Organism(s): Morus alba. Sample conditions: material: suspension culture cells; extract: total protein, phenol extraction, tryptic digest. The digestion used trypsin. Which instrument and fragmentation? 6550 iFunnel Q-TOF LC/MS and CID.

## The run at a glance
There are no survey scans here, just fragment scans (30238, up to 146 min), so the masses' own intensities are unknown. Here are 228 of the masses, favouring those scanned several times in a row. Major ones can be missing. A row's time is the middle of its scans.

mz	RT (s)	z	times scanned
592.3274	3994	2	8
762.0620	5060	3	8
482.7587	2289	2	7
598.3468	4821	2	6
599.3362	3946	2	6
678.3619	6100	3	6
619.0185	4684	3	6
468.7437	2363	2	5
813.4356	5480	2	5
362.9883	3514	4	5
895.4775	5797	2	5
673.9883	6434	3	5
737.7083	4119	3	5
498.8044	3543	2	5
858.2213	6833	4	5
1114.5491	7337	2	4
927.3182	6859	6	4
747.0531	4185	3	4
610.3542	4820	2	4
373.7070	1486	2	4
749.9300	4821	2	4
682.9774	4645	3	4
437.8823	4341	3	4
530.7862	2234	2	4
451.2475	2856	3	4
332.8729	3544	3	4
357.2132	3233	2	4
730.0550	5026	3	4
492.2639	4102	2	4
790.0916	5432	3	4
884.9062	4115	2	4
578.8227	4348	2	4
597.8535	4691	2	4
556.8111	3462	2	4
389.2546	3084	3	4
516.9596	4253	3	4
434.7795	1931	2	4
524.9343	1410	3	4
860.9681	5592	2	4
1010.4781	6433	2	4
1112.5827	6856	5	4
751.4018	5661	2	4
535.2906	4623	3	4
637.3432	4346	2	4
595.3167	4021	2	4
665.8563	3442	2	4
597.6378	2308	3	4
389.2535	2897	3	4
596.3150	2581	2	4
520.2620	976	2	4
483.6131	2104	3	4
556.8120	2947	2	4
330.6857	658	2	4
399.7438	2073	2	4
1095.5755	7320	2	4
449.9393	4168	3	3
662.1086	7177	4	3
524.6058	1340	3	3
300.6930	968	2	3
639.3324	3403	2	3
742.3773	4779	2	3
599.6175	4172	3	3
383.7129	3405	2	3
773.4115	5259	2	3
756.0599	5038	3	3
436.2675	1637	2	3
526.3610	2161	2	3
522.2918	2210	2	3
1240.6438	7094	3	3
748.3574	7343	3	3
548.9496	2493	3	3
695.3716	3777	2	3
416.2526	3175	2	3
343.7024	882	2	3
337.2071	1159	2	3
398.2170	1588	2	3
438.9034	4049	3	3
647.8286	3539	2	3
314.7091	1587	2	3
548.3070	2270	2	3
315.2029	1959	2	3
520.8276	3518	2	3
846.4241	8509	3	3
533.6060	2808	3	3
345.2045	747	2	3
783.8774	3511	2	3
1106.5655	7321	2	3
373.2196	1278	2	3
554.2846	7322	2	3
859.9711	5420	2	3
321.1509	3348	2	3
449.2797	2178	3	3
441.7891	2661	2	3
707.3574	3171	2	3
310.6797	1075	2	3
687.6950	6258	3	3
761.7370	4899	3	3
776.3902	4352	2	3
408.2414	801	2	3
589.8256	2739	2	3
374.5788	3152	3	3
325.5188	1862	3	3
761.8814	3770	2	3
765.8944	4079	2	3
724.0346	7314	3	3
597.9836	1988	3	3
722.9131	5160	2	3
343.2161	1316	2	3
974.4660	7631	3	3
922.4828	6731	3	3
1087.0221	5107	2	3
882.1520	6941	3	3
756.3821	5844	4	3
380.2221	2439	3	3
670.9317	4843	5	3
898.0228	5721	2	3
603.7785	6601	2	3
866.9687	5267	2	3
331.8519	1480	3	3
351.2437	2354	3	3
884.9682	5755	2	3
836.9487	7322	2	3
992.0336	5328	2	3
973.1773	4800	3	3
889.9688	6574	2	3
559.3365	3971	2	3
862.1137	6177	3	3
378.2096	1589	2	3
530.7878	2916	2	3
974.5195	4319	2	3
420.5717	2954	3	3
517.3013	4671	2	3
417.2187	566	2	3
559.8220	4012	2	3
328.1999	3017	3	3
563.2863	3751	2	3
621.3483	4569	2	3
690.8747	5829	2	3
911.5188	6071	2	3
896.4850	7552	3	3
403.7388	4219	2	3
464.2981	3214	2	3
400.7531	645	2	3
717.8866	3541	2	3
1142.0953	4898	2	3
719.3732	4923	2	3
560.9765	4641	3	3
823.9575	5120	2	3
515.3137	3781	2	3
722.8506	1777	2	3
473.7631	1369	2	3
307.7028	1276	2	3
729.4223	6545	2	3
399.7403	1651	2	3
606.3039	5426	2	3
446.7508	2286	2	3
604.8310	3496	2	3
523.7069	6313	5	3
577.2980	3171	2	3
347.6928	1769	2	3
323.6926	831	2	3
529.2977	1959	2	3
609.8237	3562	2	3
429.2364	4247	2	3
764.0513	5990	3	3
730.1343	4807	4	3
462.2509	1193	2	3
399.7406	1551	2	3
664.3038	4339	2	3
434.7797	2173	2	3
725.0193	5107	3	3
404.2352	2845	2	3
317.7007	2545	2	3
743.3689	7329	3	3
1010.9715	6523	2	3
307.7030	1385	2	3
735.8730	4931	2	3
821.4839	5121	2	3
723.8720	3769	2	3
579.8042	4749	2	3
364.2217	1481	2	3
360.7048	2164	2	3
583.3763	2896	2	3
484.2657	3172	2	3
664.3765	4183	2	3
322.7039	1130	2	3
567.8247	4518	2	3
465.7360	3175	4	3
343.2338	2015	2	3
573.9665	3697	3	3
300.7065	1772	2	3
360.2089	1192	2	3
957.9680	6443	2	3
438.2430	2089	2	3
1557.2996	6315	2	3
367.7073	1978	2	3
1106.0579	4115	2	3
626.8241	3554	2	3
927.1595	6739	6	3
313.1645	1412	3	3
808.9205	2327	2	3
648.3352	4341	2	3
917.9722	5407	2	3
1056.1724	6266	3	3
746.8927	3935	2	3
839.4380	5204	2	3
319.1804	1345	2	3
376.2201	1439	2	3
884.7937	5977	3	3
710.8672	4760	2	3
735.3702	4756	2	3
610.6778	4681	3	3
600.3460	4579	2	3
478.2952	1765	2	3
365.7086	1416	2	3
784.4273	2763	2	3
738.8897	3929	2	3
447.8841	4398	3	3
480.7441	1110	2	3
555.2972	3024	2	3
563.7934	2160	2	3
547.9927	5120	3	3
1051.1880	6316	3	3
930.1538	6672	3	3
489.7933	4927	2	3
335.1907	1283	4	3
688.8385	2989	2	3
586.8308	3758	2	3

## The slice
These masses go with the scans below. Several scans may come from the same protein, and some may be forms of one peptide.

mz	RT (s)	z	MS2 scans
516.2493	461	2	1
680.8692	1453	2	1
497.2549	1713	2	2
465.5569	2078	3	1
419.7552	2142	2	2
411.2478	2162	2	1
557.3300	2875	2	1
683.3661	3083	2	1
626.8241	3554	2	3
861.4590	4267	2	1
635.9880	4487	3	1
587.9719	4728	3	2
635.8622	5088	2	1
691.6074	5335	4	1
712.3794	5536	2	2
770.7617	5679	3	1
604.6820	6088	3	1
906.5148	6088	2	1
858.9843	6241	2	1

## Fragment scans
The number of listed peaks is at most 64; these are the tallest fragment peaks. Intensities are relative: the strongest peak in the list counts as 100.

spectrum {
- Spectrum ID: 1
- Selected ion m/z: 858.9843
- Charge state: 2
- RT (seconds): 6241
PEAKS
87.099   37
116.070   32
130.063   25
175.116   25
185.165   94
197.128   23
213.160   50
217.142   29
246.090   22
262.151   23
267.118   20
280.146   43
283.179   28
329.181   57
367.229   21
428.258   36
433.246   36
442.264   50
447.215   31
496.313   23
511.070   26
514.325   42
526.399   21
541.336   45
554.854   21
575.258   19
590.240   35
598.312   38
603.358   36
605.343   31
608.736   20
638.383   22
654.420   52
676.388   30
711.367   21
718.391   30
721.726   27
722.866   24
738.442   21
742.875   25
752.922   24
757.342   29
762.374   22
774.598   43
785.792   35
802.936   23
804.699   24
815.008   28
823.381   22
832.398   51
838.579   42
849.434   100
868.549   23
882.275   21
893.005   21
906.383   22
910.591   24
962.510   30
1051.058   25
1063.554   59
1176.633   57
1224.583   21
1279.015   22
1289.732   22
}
What each peak is:
175.116 → y1 +R
262.151 → y2 +S
433.246 → y3 +K[Carbamyl]
603.358 → y5 +GL
718.391 → y6 +D
849.434 → y7 +M
962.510 → y8 +L
1063.554 → y9 +T
1176.633 → y10 +L
1289.732 → y11 +L
752.922 → y13 2+ +SQ
213.160 → b2 +IV
428.258 → b4 +SQ
541.336 → b5 +L
654.420 → b6 +L
868.549 → b8 +TL
832.398 → y7-NH3
738.442 → b7-NH3
185.165 → a2
329.181 → SQL internal
442.264 → SQLL internal
Peptide matches:
* IVSQLLTLMDGLK[Carbamyl]SR (very likely)

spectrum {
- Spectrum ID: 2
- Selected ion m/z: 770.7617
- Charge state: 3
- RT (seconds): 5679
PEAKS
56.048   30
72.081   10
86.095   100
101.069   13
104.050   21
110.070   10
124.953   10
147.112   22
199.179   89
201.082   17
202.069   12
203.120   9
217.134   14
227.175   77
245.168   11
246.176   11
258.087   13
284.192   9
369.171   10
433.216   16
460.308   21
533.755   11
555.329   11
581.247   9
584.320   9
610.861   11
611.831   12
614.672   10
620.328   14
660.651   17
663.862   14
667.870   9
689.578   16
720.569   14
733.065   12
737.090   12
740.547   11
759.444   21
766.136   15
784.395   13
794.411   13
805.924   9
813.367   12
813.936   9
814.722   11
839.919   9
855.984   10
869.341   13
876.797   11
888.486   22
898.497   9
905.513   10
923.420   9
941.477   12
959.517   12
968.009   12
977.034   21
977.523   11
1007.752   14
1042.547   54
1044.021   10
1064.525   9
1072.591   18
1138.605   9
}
What each peak is:
147.112 → y1 +K
460.308 → y4 +TIV
759.444 → y7 +CPV
888.486 → y8 +E
959.517 → y9 +A
1072.591 → y10 +L
977.034 → y19 2+
1042.547 → y20 2+ +M
733.065 → y21 3+ +I
227.175 → b2 +LI
968.009 → y19-H2O 2+
784.395 → b8-H2O
667.870 → b13-NH3 2+
199.179 → a2
72.081 → imm. V
86.095 → imm. L/I
104.050 → imm. M
110.070 → imm. H
Peptide matches:
* LIMGSVSNHVISLAECPVTIVK (very likely)

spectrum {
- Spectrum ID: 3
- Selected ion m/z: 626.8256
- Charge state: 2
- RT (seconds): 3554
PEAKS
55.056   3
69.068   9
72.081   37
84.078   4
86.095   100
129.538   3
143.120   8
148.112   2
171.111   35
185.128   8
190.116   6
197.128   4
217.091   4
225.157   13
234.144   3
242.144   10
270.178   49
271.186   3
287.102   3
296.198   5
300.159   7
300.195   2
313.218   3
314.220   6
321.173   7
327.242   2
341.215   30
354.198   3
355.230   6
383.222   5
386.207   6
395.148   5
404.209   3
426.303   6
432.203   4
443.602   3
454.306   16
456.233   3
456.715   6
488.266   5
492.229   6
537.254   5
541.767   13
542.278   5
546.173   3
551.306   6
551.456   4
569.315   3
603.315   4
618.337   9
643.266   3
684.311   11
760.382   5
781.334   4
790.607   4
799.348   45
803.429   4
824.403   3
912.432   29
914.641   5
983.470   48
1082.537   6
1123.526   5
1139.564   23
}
What each peak is:
234.144 → y2 +SK
321.173 → y3 +S
537.254 → y5 +SE
684.311 → y6 +F
799.348 → y7 +D
912.432 → y8 +I
456.715 → y8 2+
983.470 → y9 +A
492.229 → y9 2+
1082.537 → y10 +V
541.767 → y10 2+
1139.564 → y11 +G
171.111 → b2 +IG
270.178 → b3 +V
341.215 → b4 +A
454.306 → b5 +I
803.429 → b8 +DFS
432.203 → y4-H2O
781.334 → y7-H2O
143.120 → a2
185.128 → AI internal
72.081 → imm. V
86.095 → imm. L/I
Peptide matches:
* IGVAIDFSESSK (near certain)

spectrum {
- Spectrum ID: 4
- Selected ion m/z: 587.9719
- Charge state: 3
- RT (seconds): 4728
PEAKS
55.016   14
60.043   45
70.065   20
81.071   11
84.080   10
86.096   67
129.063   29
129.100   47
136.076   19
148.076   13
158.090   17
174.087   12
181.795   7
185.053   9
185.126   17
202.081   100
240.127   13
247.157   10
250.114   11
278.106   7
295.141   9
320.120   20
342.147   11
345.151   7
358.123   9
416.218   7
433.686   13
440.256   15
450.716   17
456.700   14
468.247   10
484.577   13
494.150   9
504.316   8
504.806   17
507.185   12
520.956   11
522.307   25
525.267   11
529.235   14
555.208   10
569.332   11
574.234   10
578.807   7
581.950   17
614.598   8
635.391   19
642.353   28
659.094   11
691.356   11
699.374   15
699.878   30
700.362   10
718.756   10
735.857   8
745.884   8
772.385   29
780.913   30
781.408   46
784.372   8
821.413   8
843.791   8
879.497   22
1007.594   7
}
What each peak is:
522.307 → y4
635.391 → y5 +L
879.497 → y7 +PF
440.256 → y7 2+
1007.594 → y8 +K
642.353 → y10 2+ +FE
699.374 → y11 2+ +N
780.913 → y12 2+ +Y
202.081 → b2 +SN
158.090 → y1-NH3
772.385 → y12-NH3 2+
185.053 → b2-NH3
433.686 → b7-NH3 2+
60.043 → a1
174.087 → a2
185.126 → LA internal
70.065 → imm. P
84.080 → imm. K-NH3
86.096 → imm. L/I
136.076 → imm. Y
Peptide matches:
* SNYNFEKPFLYLAR (near certain)

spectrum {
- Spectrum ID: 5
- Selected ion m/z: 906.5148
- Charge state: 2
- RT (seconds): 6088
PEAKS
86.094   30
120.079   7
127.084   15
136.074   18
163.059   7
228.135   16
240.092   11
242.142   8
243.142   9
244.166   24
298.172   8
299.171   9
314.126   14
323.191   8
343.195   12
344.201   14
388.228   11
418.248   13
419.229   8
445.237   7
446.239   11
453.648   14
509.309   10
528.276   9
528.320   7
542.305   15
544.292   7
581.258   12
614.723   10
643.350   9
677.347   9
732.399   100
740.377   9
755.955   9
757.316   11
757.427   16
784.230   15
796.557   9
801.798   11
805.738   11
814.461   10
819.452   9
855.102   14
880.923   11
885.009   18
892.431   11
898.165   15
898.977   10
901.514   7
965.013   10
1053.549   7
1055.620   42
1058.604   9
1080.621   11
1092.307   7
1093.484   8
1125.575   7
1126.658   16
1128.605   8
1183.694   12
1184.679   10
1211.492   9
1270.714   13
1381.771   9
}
What each peak is:
732.399 → y6
1055.620 → y9 +PLI
528.320 → y9 2+
1126.658 → y10 +A
1183.694 → y11 +G
1270.714 → y12 +S
542.305 → b4
1080.621 → b10
819.452 → b15 2+
740.377 → b7-NH3
86.094 → imm. L/I
120.079 → imm. F
Peptide matches:
* LWAK[Carbamyl]SGAPLIPLAEFR (long shot)

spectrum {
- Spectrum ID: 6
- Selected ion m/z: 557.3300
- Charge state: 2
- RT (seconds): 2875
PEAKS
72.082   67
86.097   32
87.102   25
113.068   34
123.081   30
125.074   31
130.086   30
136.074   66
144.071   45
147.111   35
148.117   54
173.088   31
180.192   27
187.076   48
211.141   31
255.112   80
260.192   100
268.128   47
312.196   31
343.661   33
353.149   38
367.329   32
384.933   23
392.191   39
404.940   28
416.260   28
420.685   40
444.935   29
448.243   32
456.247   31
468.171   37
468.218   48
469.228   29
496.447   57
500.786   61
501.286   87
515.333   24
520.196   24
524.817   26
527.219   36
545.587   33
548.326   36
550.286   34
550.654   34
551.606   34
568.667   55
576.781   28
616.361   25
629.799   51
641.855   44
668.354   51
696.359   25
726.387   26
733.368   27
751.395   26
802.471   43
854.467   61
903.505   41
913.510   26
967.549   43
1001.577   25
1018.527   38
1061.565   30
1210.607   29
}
What each peak is:
147.111 → y1 +K
260.192 → y2 +L
802.471 → y7
903.505 → y8 +T
500.786 → y9 2+ +P
211.141 → b2 +IP
312.196 → b3 +T
854.467 → b8
967.549 → b9 +L
130.086 → y1-NH3
548.326 → p-H2O 2+
456.247 → NEIV internal
72.082 → imm. V
86.097 → imm. L/I
Peptide matches:
* IPTSNEIVLK (very likely)

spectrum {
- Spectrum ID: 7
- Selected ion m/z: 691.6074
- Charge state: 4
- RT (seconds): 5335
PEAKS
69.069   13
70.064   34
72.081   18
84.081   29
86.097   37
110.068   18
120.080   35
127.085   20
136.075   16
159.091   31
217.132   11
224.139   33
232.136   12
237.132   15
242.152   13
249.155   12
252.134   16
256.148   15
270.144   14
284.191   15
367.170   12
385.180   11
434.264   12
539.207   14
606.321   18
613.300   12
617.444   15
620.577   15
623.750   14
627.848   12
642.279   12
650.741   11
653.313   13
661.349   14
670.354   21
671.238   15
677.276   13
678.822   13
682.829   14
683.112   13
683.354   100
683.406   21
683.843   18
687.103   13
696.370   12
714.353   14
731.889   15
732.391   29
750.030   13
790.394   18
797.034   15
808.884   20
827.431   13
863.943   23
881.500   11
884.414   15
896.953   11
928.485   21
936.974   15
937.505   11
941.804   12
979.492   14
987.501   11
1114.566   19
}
What each peak is: no ion series assigned
Peptide matches: unknown

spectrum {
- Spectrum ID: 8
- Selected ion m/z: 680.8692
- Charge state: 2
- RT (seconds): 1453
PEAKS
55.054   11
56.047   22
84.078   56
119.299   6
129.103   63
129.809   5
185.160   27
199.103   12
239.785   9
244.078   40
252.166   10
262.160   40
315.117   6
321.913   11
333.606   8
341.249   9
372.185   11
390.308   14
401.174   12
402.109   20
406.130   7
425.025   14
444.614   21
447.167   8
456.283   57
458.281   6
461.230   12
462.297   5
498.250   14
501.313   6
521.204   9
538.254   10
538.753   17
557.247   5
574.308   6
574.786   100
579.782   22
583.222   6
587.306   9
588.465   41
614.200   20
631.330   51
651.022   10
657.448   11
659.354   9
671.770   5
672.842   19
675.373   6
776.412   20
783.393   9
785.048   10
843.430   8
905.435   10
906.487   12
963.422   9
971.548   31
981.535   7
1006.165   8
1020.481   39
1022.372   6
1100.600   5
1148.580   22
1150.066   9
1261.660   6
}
What each peak is:
461.230 → y4
574.308 → y5 +L
675.373 → y6 +T
776.412 → y7 +T
1020.481 → y9 +DE
1148.580 → y10 +K
574.786 → y10 2+
1261.660 → y11 +L
631.330 → y11 2+
341.249 → b3 +VLK
456.283 → b4 +D
971.548 → b9
1100.600 → b10 +E
129.103 → y1-H2O
372.185 → y3-H2O
Peptide matches:
* VLKDETTLAENK (near certain)

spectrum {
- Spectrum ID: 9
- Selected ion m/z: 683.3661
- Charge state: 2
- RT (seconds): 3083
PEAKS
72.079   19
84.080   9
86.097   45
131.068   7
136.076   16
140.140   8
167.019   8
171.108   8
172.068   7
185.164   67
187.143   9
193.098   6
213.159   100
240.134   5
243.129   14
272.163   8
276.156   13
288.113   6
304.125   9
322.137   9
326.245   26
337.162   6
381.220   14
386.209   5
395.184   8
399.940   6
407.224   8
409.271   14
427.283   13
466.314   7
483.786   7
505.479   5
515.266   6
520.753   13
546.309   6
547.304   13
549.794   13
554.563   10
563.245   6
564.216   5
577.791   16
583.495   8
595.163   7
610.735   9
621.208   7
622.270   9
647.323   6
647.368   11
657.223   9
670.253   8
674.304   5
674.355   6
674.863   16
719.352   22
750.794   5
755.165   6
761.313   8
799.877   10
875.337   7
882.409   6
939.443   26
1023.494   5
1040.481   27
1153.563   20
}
What each peak is:
276.156 → y2 +EK
547.304 → y5 +IAS
719.352 → y7 +N[Deamidated]G
882.409 → y8 +Y
939.443 → y9 +G
1040.481 → y10 +T
520.753 → y10 2+
1153.563 → y11 +L
213.159 → b2 +VI
326.245 → b3 +L
427.283 → b4 +T
647.368 → b6 +GY
409.271 → b4-H2O
185.164 → a2
674.355 → p-H2O 2+
674.863 → p-NH3 2+
304.125 → TGY-H2O internal
322.137 → TGY internal
72.079 → imm. V
84.080 → imm. K-NH3
86.097 → imm. L/I
136.076 → imm. Y
Peptide matches:
* VILTGYN[Deamidated]GIASEK (very likely)

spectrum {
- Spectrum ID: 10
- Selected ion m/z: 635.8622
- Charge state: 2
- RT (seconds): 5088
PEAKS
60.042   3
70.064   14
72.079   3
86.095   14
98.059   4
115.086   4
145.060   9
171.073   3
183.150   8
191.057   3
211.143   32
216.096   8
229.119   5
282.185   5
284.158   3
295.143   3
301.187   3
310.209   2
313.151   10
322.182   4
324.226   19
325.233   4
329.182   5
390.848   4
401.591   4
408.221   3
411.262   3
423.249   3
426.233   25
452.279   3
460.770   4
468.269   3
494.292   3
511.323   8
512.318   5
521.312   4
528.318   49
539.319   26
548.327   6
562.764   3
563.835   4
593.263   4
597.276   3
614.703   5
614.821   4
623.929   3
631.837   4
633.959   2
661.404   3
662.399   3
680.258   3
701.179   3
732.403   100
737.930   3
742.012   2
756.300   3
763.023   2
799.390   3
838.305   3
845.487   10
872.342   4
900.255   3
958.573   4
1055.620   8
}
What each peak is:
322.182 → y2 +FR
732.403 → y6
845.487 → y7 +I
423.249 → y7 2+
958.573 → y8 +L
1055.620 → y9 +P
528.318 → y9 2+
563.835 → y10 2+ +A
145.060 → b2 +SG
216.096 → b3 +A
313.151 → b4 +P
426.233 → b5 +L
539.319 → b6 +I
295.143 → b4-H2O
408.221 → b5-H2O
521.312 → b6-H2O
511.323 → a6
183.150 → PL-CO internal
211.143 → PL internal
324.226 → PLI internal
70.064 → imm. P
86.095 → imm. L/I
Peptide matches:
* SGAPLIPLAEFR (near certain)

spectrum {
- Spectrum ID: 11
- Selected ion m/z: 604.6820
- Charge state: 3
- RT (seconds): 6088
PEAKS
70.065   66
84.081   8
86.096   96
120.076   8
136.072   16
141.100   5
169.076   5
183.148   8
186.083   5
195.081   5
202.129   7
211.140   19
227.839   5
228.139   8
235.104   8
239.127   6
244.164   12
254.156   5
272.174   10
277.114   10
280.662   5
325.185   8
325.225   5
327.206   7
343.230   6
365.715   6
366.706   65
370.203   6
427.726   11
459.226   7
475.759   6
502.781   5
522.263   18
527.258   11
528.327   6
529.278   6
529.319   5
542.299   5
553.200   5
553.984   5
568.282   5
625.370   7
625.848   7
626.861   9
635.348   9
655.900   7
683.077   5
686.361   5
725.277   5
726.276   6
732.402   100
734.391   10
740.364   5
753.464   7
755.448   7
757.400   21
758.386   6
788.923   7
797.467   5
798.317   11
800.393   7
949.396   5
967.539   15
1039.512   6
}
What each peak is:
522.263 → y4
635.348 → y5 +L
732.402 → y6 +P
366.706 → y6 2+
542.299 → b4
686.361 → b6 +SG
757.400 → b7 +A
427.726 → b8 2+ +P
967.539 → b9 +L
626.861 → y12-H2O 2+
740.364 → b7-NH3
370.203 → b7-H2O 2+
475.759 → b9-NH3 2+
272.174 → a2
70.065 → imm. P
86.096 → imm. L/I
Peptide matches:
* LWAK[Carbamyl]SGAPLIPLAEFR (toss-up)
* [Carbamyl]-LWAKSGAPLIPLAEFR (long shot)
The peaks do not settle the modification site.

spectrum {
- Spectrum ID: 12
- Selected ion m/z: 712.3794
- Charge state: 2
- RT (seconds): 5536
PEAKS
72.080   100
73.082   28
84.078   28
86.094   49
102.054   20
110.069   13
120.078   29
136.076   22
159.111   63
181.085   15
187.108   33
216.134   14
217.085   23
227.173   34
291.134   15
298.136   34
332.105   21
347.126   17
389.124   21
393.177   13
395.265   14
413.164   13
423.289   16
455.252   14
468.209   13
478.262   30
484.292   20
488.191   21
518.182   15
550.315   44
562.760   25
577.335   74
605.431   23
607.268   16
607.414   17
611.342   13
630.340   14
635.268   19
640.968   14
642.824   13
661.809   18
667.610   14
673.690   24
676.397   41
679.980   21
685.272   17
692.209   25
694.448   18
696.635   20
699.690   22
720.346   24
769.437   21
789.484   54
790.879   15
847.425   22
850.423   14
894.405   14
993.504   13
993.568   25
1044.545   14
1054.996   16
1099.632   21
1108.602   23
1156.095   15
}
What each peak is:
478.262 → y4
577.335 → y5 +V
676.397 → y6 +V
789.484 → y7 +L
993.568 → y9 +GF
1108.602 → y10 +D
187.108 → b2 +VS
488.191 → b5 +EDG
635.268 → b6 +F
847.425 → b8 +LV
216.134 → y2-H2O
298.136 → b3-H2O
413.164 → b4-H2O
159.111 → a2
607.268 → a6
332.105 → SED internal
72.080 → imm. V
86.094 → imm. L/I
102.054 → imm. E
120.078 → imm. F
Peptide matches:
* VSEDGFLVVMLSK (near certain)

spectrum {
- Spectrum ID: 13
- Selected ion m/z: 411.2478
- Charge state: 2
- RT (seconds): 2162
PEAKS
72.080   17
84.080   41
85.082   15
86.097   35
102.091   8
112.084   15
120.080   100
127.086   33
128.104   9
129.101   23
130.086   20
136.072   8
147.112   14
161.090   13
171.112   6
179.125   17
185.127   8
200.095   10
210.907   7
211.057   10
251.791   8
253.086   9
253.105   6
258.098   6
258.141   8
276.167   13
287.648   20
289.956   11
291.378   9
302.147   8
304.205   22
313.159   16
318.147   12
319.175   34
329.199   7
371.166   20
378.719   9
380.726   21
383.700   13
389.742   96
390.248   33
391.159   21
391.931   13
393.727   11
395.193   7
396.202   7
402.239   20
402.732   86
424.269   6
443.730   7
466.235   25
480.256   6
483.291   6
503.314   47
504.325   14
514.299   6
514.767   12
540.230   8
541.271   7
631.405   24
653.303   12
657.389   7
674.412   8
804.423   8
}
What each peak is:
147.112 → y1 +K
503.314 → y5
674.412 → y6 +K[Carbamyl]
319.175 → b2 +FK[Carbamyl]
129.101 → y1-H2O
130.086 → y1-NH3
657.389 → y6-NH3
329.199 → y6-NH3 2+
302.147 → b2-NH3
402.239 → p-H2O 2+
402.732 → p-NH3 2+
72.080 → imm. V
84.080 → imm. K-NH3
86.097 → imm. L/I
120.080 → imm. F
Peptide matches:
* FK[Carbamyl]SLGVK (toss-up)
* FK[Carbamyl]SIGVK (toss-up)
Mass alone cannot separate the I and L versions.

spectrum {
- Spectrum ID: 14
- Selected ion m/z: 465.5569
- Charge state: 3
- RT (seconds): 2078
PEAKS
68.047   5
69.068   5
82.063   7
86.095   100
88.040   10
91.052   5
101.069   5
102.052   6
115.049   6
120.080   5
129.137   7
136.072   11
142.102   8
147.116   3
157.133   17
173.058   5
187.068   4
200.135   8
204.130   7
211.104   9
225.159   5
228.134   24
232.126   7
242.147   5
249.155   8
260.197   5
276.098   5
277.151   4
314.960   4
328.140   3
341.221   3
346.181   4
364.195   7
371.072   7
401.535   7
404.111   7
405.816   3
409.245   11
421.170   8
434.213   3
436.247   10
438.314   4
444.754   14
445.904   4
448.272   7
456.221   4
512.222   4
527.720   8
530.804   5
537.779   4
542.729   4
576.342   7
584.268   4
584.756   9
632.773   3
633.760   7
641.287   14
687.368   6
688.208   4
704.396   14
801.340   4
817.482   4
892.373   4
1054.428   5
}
What each peak is:
147.116 → y1 +K
1054.428 → y8
527.720 → y8 2+
584.268 → y9 2+ +I
641.287 → y10 2+ +N
228.134 → b2 +IN
341.221 → b3 +I
632.773 → y10-NH3 2+
211.104 → b2-NH3
86.095 → imm. L/I
Peptide matches:
* INIYYEEHEGK (very likely)

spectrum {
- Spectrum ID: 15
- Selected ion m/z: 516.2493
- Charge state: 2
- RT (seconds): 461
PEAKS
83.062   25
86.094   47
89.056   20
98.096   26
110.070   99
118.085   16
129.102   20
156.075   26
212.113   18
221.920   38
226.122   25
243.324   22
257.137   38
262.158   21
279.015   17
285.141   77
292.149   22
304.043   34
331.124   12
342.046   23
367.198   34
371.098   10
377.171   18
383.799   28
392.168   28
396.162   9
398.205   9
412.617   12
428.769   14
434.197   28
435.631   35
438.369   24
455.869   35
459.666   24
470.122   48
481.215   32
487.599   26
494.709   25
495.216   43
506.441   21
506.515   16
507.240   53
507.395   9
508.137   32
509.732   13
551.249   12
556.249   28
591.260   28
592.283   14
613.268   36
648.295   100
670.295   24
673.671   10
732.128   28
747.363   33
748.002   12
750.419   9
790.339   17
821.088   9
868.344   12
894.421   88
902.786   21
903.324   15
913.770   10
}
What each peak is:
648.295 → y7
747.363 → y8 +V
894.421 → y9 +F
556.249 → b5
613.268 → b6 +G
670.295 → b7 +G
129.102 → y1-H2O
377.171 → b8-H2O 2+
868.344 → b9-NH3
434.197 → b9-H2O 2+
257.137 → a2
507.240 → p-H2O 2+
331.124 → DGGT internal
110.070 → imm. H
Peptide matches:
* HFVGDGGTNK (near certain)

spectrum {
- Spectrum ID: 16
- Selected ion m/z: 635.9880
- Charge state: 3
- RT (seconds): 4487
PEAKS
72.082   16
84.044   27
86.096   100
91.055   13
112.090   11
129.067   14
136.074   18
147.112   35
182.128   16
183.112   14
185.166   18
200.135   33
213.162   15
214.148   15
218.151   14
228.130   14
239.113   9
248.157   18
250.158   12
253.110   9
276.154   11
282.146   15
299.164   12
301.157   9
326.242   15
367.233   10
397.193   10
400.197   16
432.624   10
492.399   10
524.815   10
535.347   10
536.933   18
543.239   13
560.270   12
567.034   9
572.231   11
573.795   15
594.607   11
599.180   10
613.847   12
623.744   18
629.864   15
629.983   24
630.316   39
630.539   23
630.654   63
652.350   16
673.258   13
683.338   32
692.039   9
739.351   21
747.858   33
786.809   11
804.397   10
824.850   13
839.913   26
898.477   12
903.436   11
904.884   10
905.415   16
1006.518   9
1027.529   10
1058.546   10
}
What each peak is:
147.112 → y1 +K
248.157 → y2 +T
652.350 → y5 +AFW
683.338 → y11 2+
747.858 → y12 2+ +E
804.397 → y13 2+ +I
839.913 → y14 2+ +A
228.130 → b2 +QV
739.351 → y12-NH3 2+
282.146 → b3-NH3
629.983 → p-H2O 3+
630.316 → p-NH3 3+
72.082 → imm. V
84.044 → imm. E-H2O
86.096 → imm. L/I
136.074 → imm. Y
630.654 → p-NH3 3+ 13C
Peptide matches:
* QVAIEGLYQHDAFWTK (very likely)

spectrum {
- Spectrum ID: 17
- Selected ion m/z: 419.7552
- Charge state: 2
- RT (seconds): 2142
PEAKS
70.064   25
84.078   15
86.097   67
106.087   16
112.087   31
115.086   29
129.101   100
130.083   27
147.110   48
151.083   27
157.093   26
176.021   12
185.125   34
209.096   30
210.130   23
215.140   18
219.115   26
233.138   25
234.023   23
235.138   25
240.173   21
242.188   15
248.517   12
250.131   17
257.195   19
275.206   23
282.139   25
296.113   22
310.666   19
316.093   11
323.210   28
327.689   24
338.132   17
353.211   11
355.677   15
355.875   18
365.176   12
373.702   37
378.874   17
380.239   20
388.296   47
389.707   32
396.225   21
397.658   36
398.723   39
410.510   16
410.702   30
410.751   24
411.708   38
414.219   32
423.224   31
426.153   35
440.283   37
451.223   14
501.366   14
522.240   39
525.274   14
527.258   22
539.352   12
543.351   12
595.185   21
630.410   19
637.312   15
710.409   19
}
What each peak is:
147.110 → y1 +K
275.206 → y2 +K
388.296 → y3 +L
501.366 → y4 +I
630.410 → y5 +E
209.096 → b2 +[Gln->pyro-Glu]-QP
338.132 → b3 +E
451.223 → b4 +I
129.101 → y1-H2O
130.083 → y1-NH3
257.195 → y2-H2O
423.224 → a4
410.751 → p-H2O 2+
70.064 → imm. P
86.097 → imm. L/I
Peptide matches:
* [Gln->pyro-Glu]-QPEILKK (near certain)

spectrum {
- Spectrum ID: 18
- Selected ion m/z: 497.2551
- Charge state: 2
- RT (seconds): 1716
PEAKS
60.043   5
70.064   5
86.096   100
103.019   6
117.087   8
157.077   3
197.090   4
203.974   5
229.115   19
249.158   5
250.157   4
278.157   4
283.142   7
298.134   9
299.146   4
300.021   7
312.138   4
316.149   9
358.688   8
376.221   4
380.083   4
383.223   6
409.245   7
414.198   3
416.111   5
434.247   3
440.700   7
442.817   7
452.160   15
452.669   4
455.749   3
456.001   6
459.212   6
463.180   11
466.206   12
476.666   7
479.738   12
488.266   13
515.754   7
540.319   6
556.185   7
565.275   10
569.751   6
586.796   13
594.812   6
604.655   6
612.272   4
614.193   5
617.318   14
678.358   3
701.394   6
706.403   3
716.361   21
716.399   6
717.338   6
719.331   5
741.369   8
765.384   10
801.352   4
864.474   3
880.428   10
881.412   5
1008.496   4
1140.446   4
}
What each peak is:
466.206 → y4
565.275 → y5 +V
283.142 → y5 2+
678.358 → y6 +L
765.384 → y7 +S
880.428 → y8 +D
229.115 → b2 +LD
316.149 → b3 +S
701.394 → y7-CH4SO
298.134 → b3-H2O
60.043 → imm. S
86.096 → imm. L/I
Peptide matches:
* LDSLVM[Oxidation]GSR (near certain)

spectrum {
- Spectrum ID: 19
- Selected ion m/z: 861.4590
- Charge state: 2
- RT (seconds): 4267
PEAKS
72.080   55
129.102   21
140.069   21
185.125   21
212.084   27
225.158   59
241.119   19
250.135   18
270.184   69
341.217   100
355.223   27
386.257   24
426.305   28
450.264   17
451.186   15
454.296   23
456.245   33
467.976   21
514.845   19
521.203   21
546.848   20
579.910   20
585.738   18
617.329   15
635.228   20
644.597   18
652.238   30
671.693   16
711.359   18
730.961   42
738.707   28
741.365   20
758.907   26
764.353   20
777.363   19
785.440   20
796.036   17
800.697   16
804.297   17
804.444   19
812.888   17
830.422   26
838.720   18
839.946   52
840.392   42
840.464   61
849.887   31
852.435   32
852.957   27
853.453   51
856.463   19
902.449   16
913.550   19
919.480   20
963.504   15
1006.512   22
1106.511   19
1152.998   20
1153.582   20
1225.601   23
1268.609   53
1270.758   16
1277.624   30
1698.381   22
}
What each peak is:
919.480 → y8
1006.512 → y9 +S
1153.582 → y10 +F
1268.609 → y11 +D
341.217 → b4
454.296 → b5 +I
1277.624 → b12
129.102 → y1-H2O
902.449 → y8-NH3
426.305 → a5
72.080 → imm. V
Peptide matches:
* IGVAIDFSESSK[Carbamyl]NALK (long shot)
* IGVAIDFSESSKNALK[Carbamyl] (long shot)
The peaks do not settle the modification site.

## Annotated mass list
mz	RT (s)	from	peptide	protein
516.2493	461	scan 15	HFVGDGGTNK	beta-glucosidase (W9RE06)
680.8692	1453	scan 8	VLKDETTLAENK	Ubiquitin receptor RAD23 (W9SKK2)
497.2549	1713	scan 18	LDSLVM[Oxidation]GSR	UspA domain-containing protein (W9RS34)
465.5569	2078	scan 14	INIYYEEHEGK	AB hydrolase-1 domain-containing protein (W9QYP2)
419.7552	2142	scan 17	[Gln->pyro-Glu]-QPEILKK	UspA domain-containing protein (W9RS34)
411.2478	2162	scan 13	FK[Carbamyl]SLGVK (I or L uncertain)	Cell division cycle protein 48-like protein (W9RWY6)
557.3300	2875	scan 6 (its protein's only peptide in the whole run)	IPTSNEIVLK	WD repeat-containing protein 70 (W9QZN0) (rests on one peptide)
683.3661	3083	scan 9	VILTGYN[Deamidated]GIASEK	Pollen-specific protein C13 (W9SH60)
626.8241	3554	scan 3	IGVAIDFSESSK	UspA domain-containing protein (W9RS34)
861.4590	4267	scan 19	IGVAIDFSESSK[Carbamyl]NALK (only a guess)	UspA domain-containing protein (W9RS34), if the peptide is right
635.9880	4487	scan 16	QVAIEGLYQHDAFWTK	Uncharacterized protein (W9QPA0)
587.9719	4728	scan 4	SNYNFEKPFLYLAR	GTP-binding nuclear protein (W9RXL6)
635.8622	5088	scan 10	SGAPLIPLAEFR	UspA domain-containing protein (W9RS34)
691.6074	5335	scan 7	no label	-
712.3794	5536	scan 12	VSEDGFLVVMLSK	Ubiquitin receptor RAD23 (W9SKK2)
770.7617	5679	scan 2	LIMGSVSNHVISLAECPVTIVK	UspA domain-containing protein (W9RS34)
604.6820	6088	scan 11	LWAK[Carbamyl]SGAPLIPLAEFR (only a guess)	UspA domain-containing protein (W9RS34), if the peptide is right
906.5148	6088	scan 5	LWAK[Carbamyl]SGAPLIPLAEFR (only a guess)	UspA domain-containing protein (W9RS34), if the peptide is right
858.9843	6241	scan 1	IVSQLLTLMDGLK[Carbamyl]SR	Cell division cycle protein 48-like protein (W9RWY6)

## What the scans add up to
- Scans 1 and 13: 2 peptides of Cell division cycle protein 48-like protein (L484_024355, W9RWY6, Morus notabilis). These scans cover residues 234-240 and 328-342 of its 791 residues.
- Scans 2, 3, 10, 17 and 18: 5 peptides of UspA domain-containing protein (L484_023651, W9RS34, Morus notabilis). These scans cover residues 7-18, 56-74, 120-128 and 136-157 of its 164 residues. Scans 5, 11 and 19 may belong here too.
- Scans 8 and 12: 2 peptides of Ubiquitin receptor RAD23 (L484_004410, W9SKK2, Morus notabilis). These scans cover residues 52-76 of its 421 residues.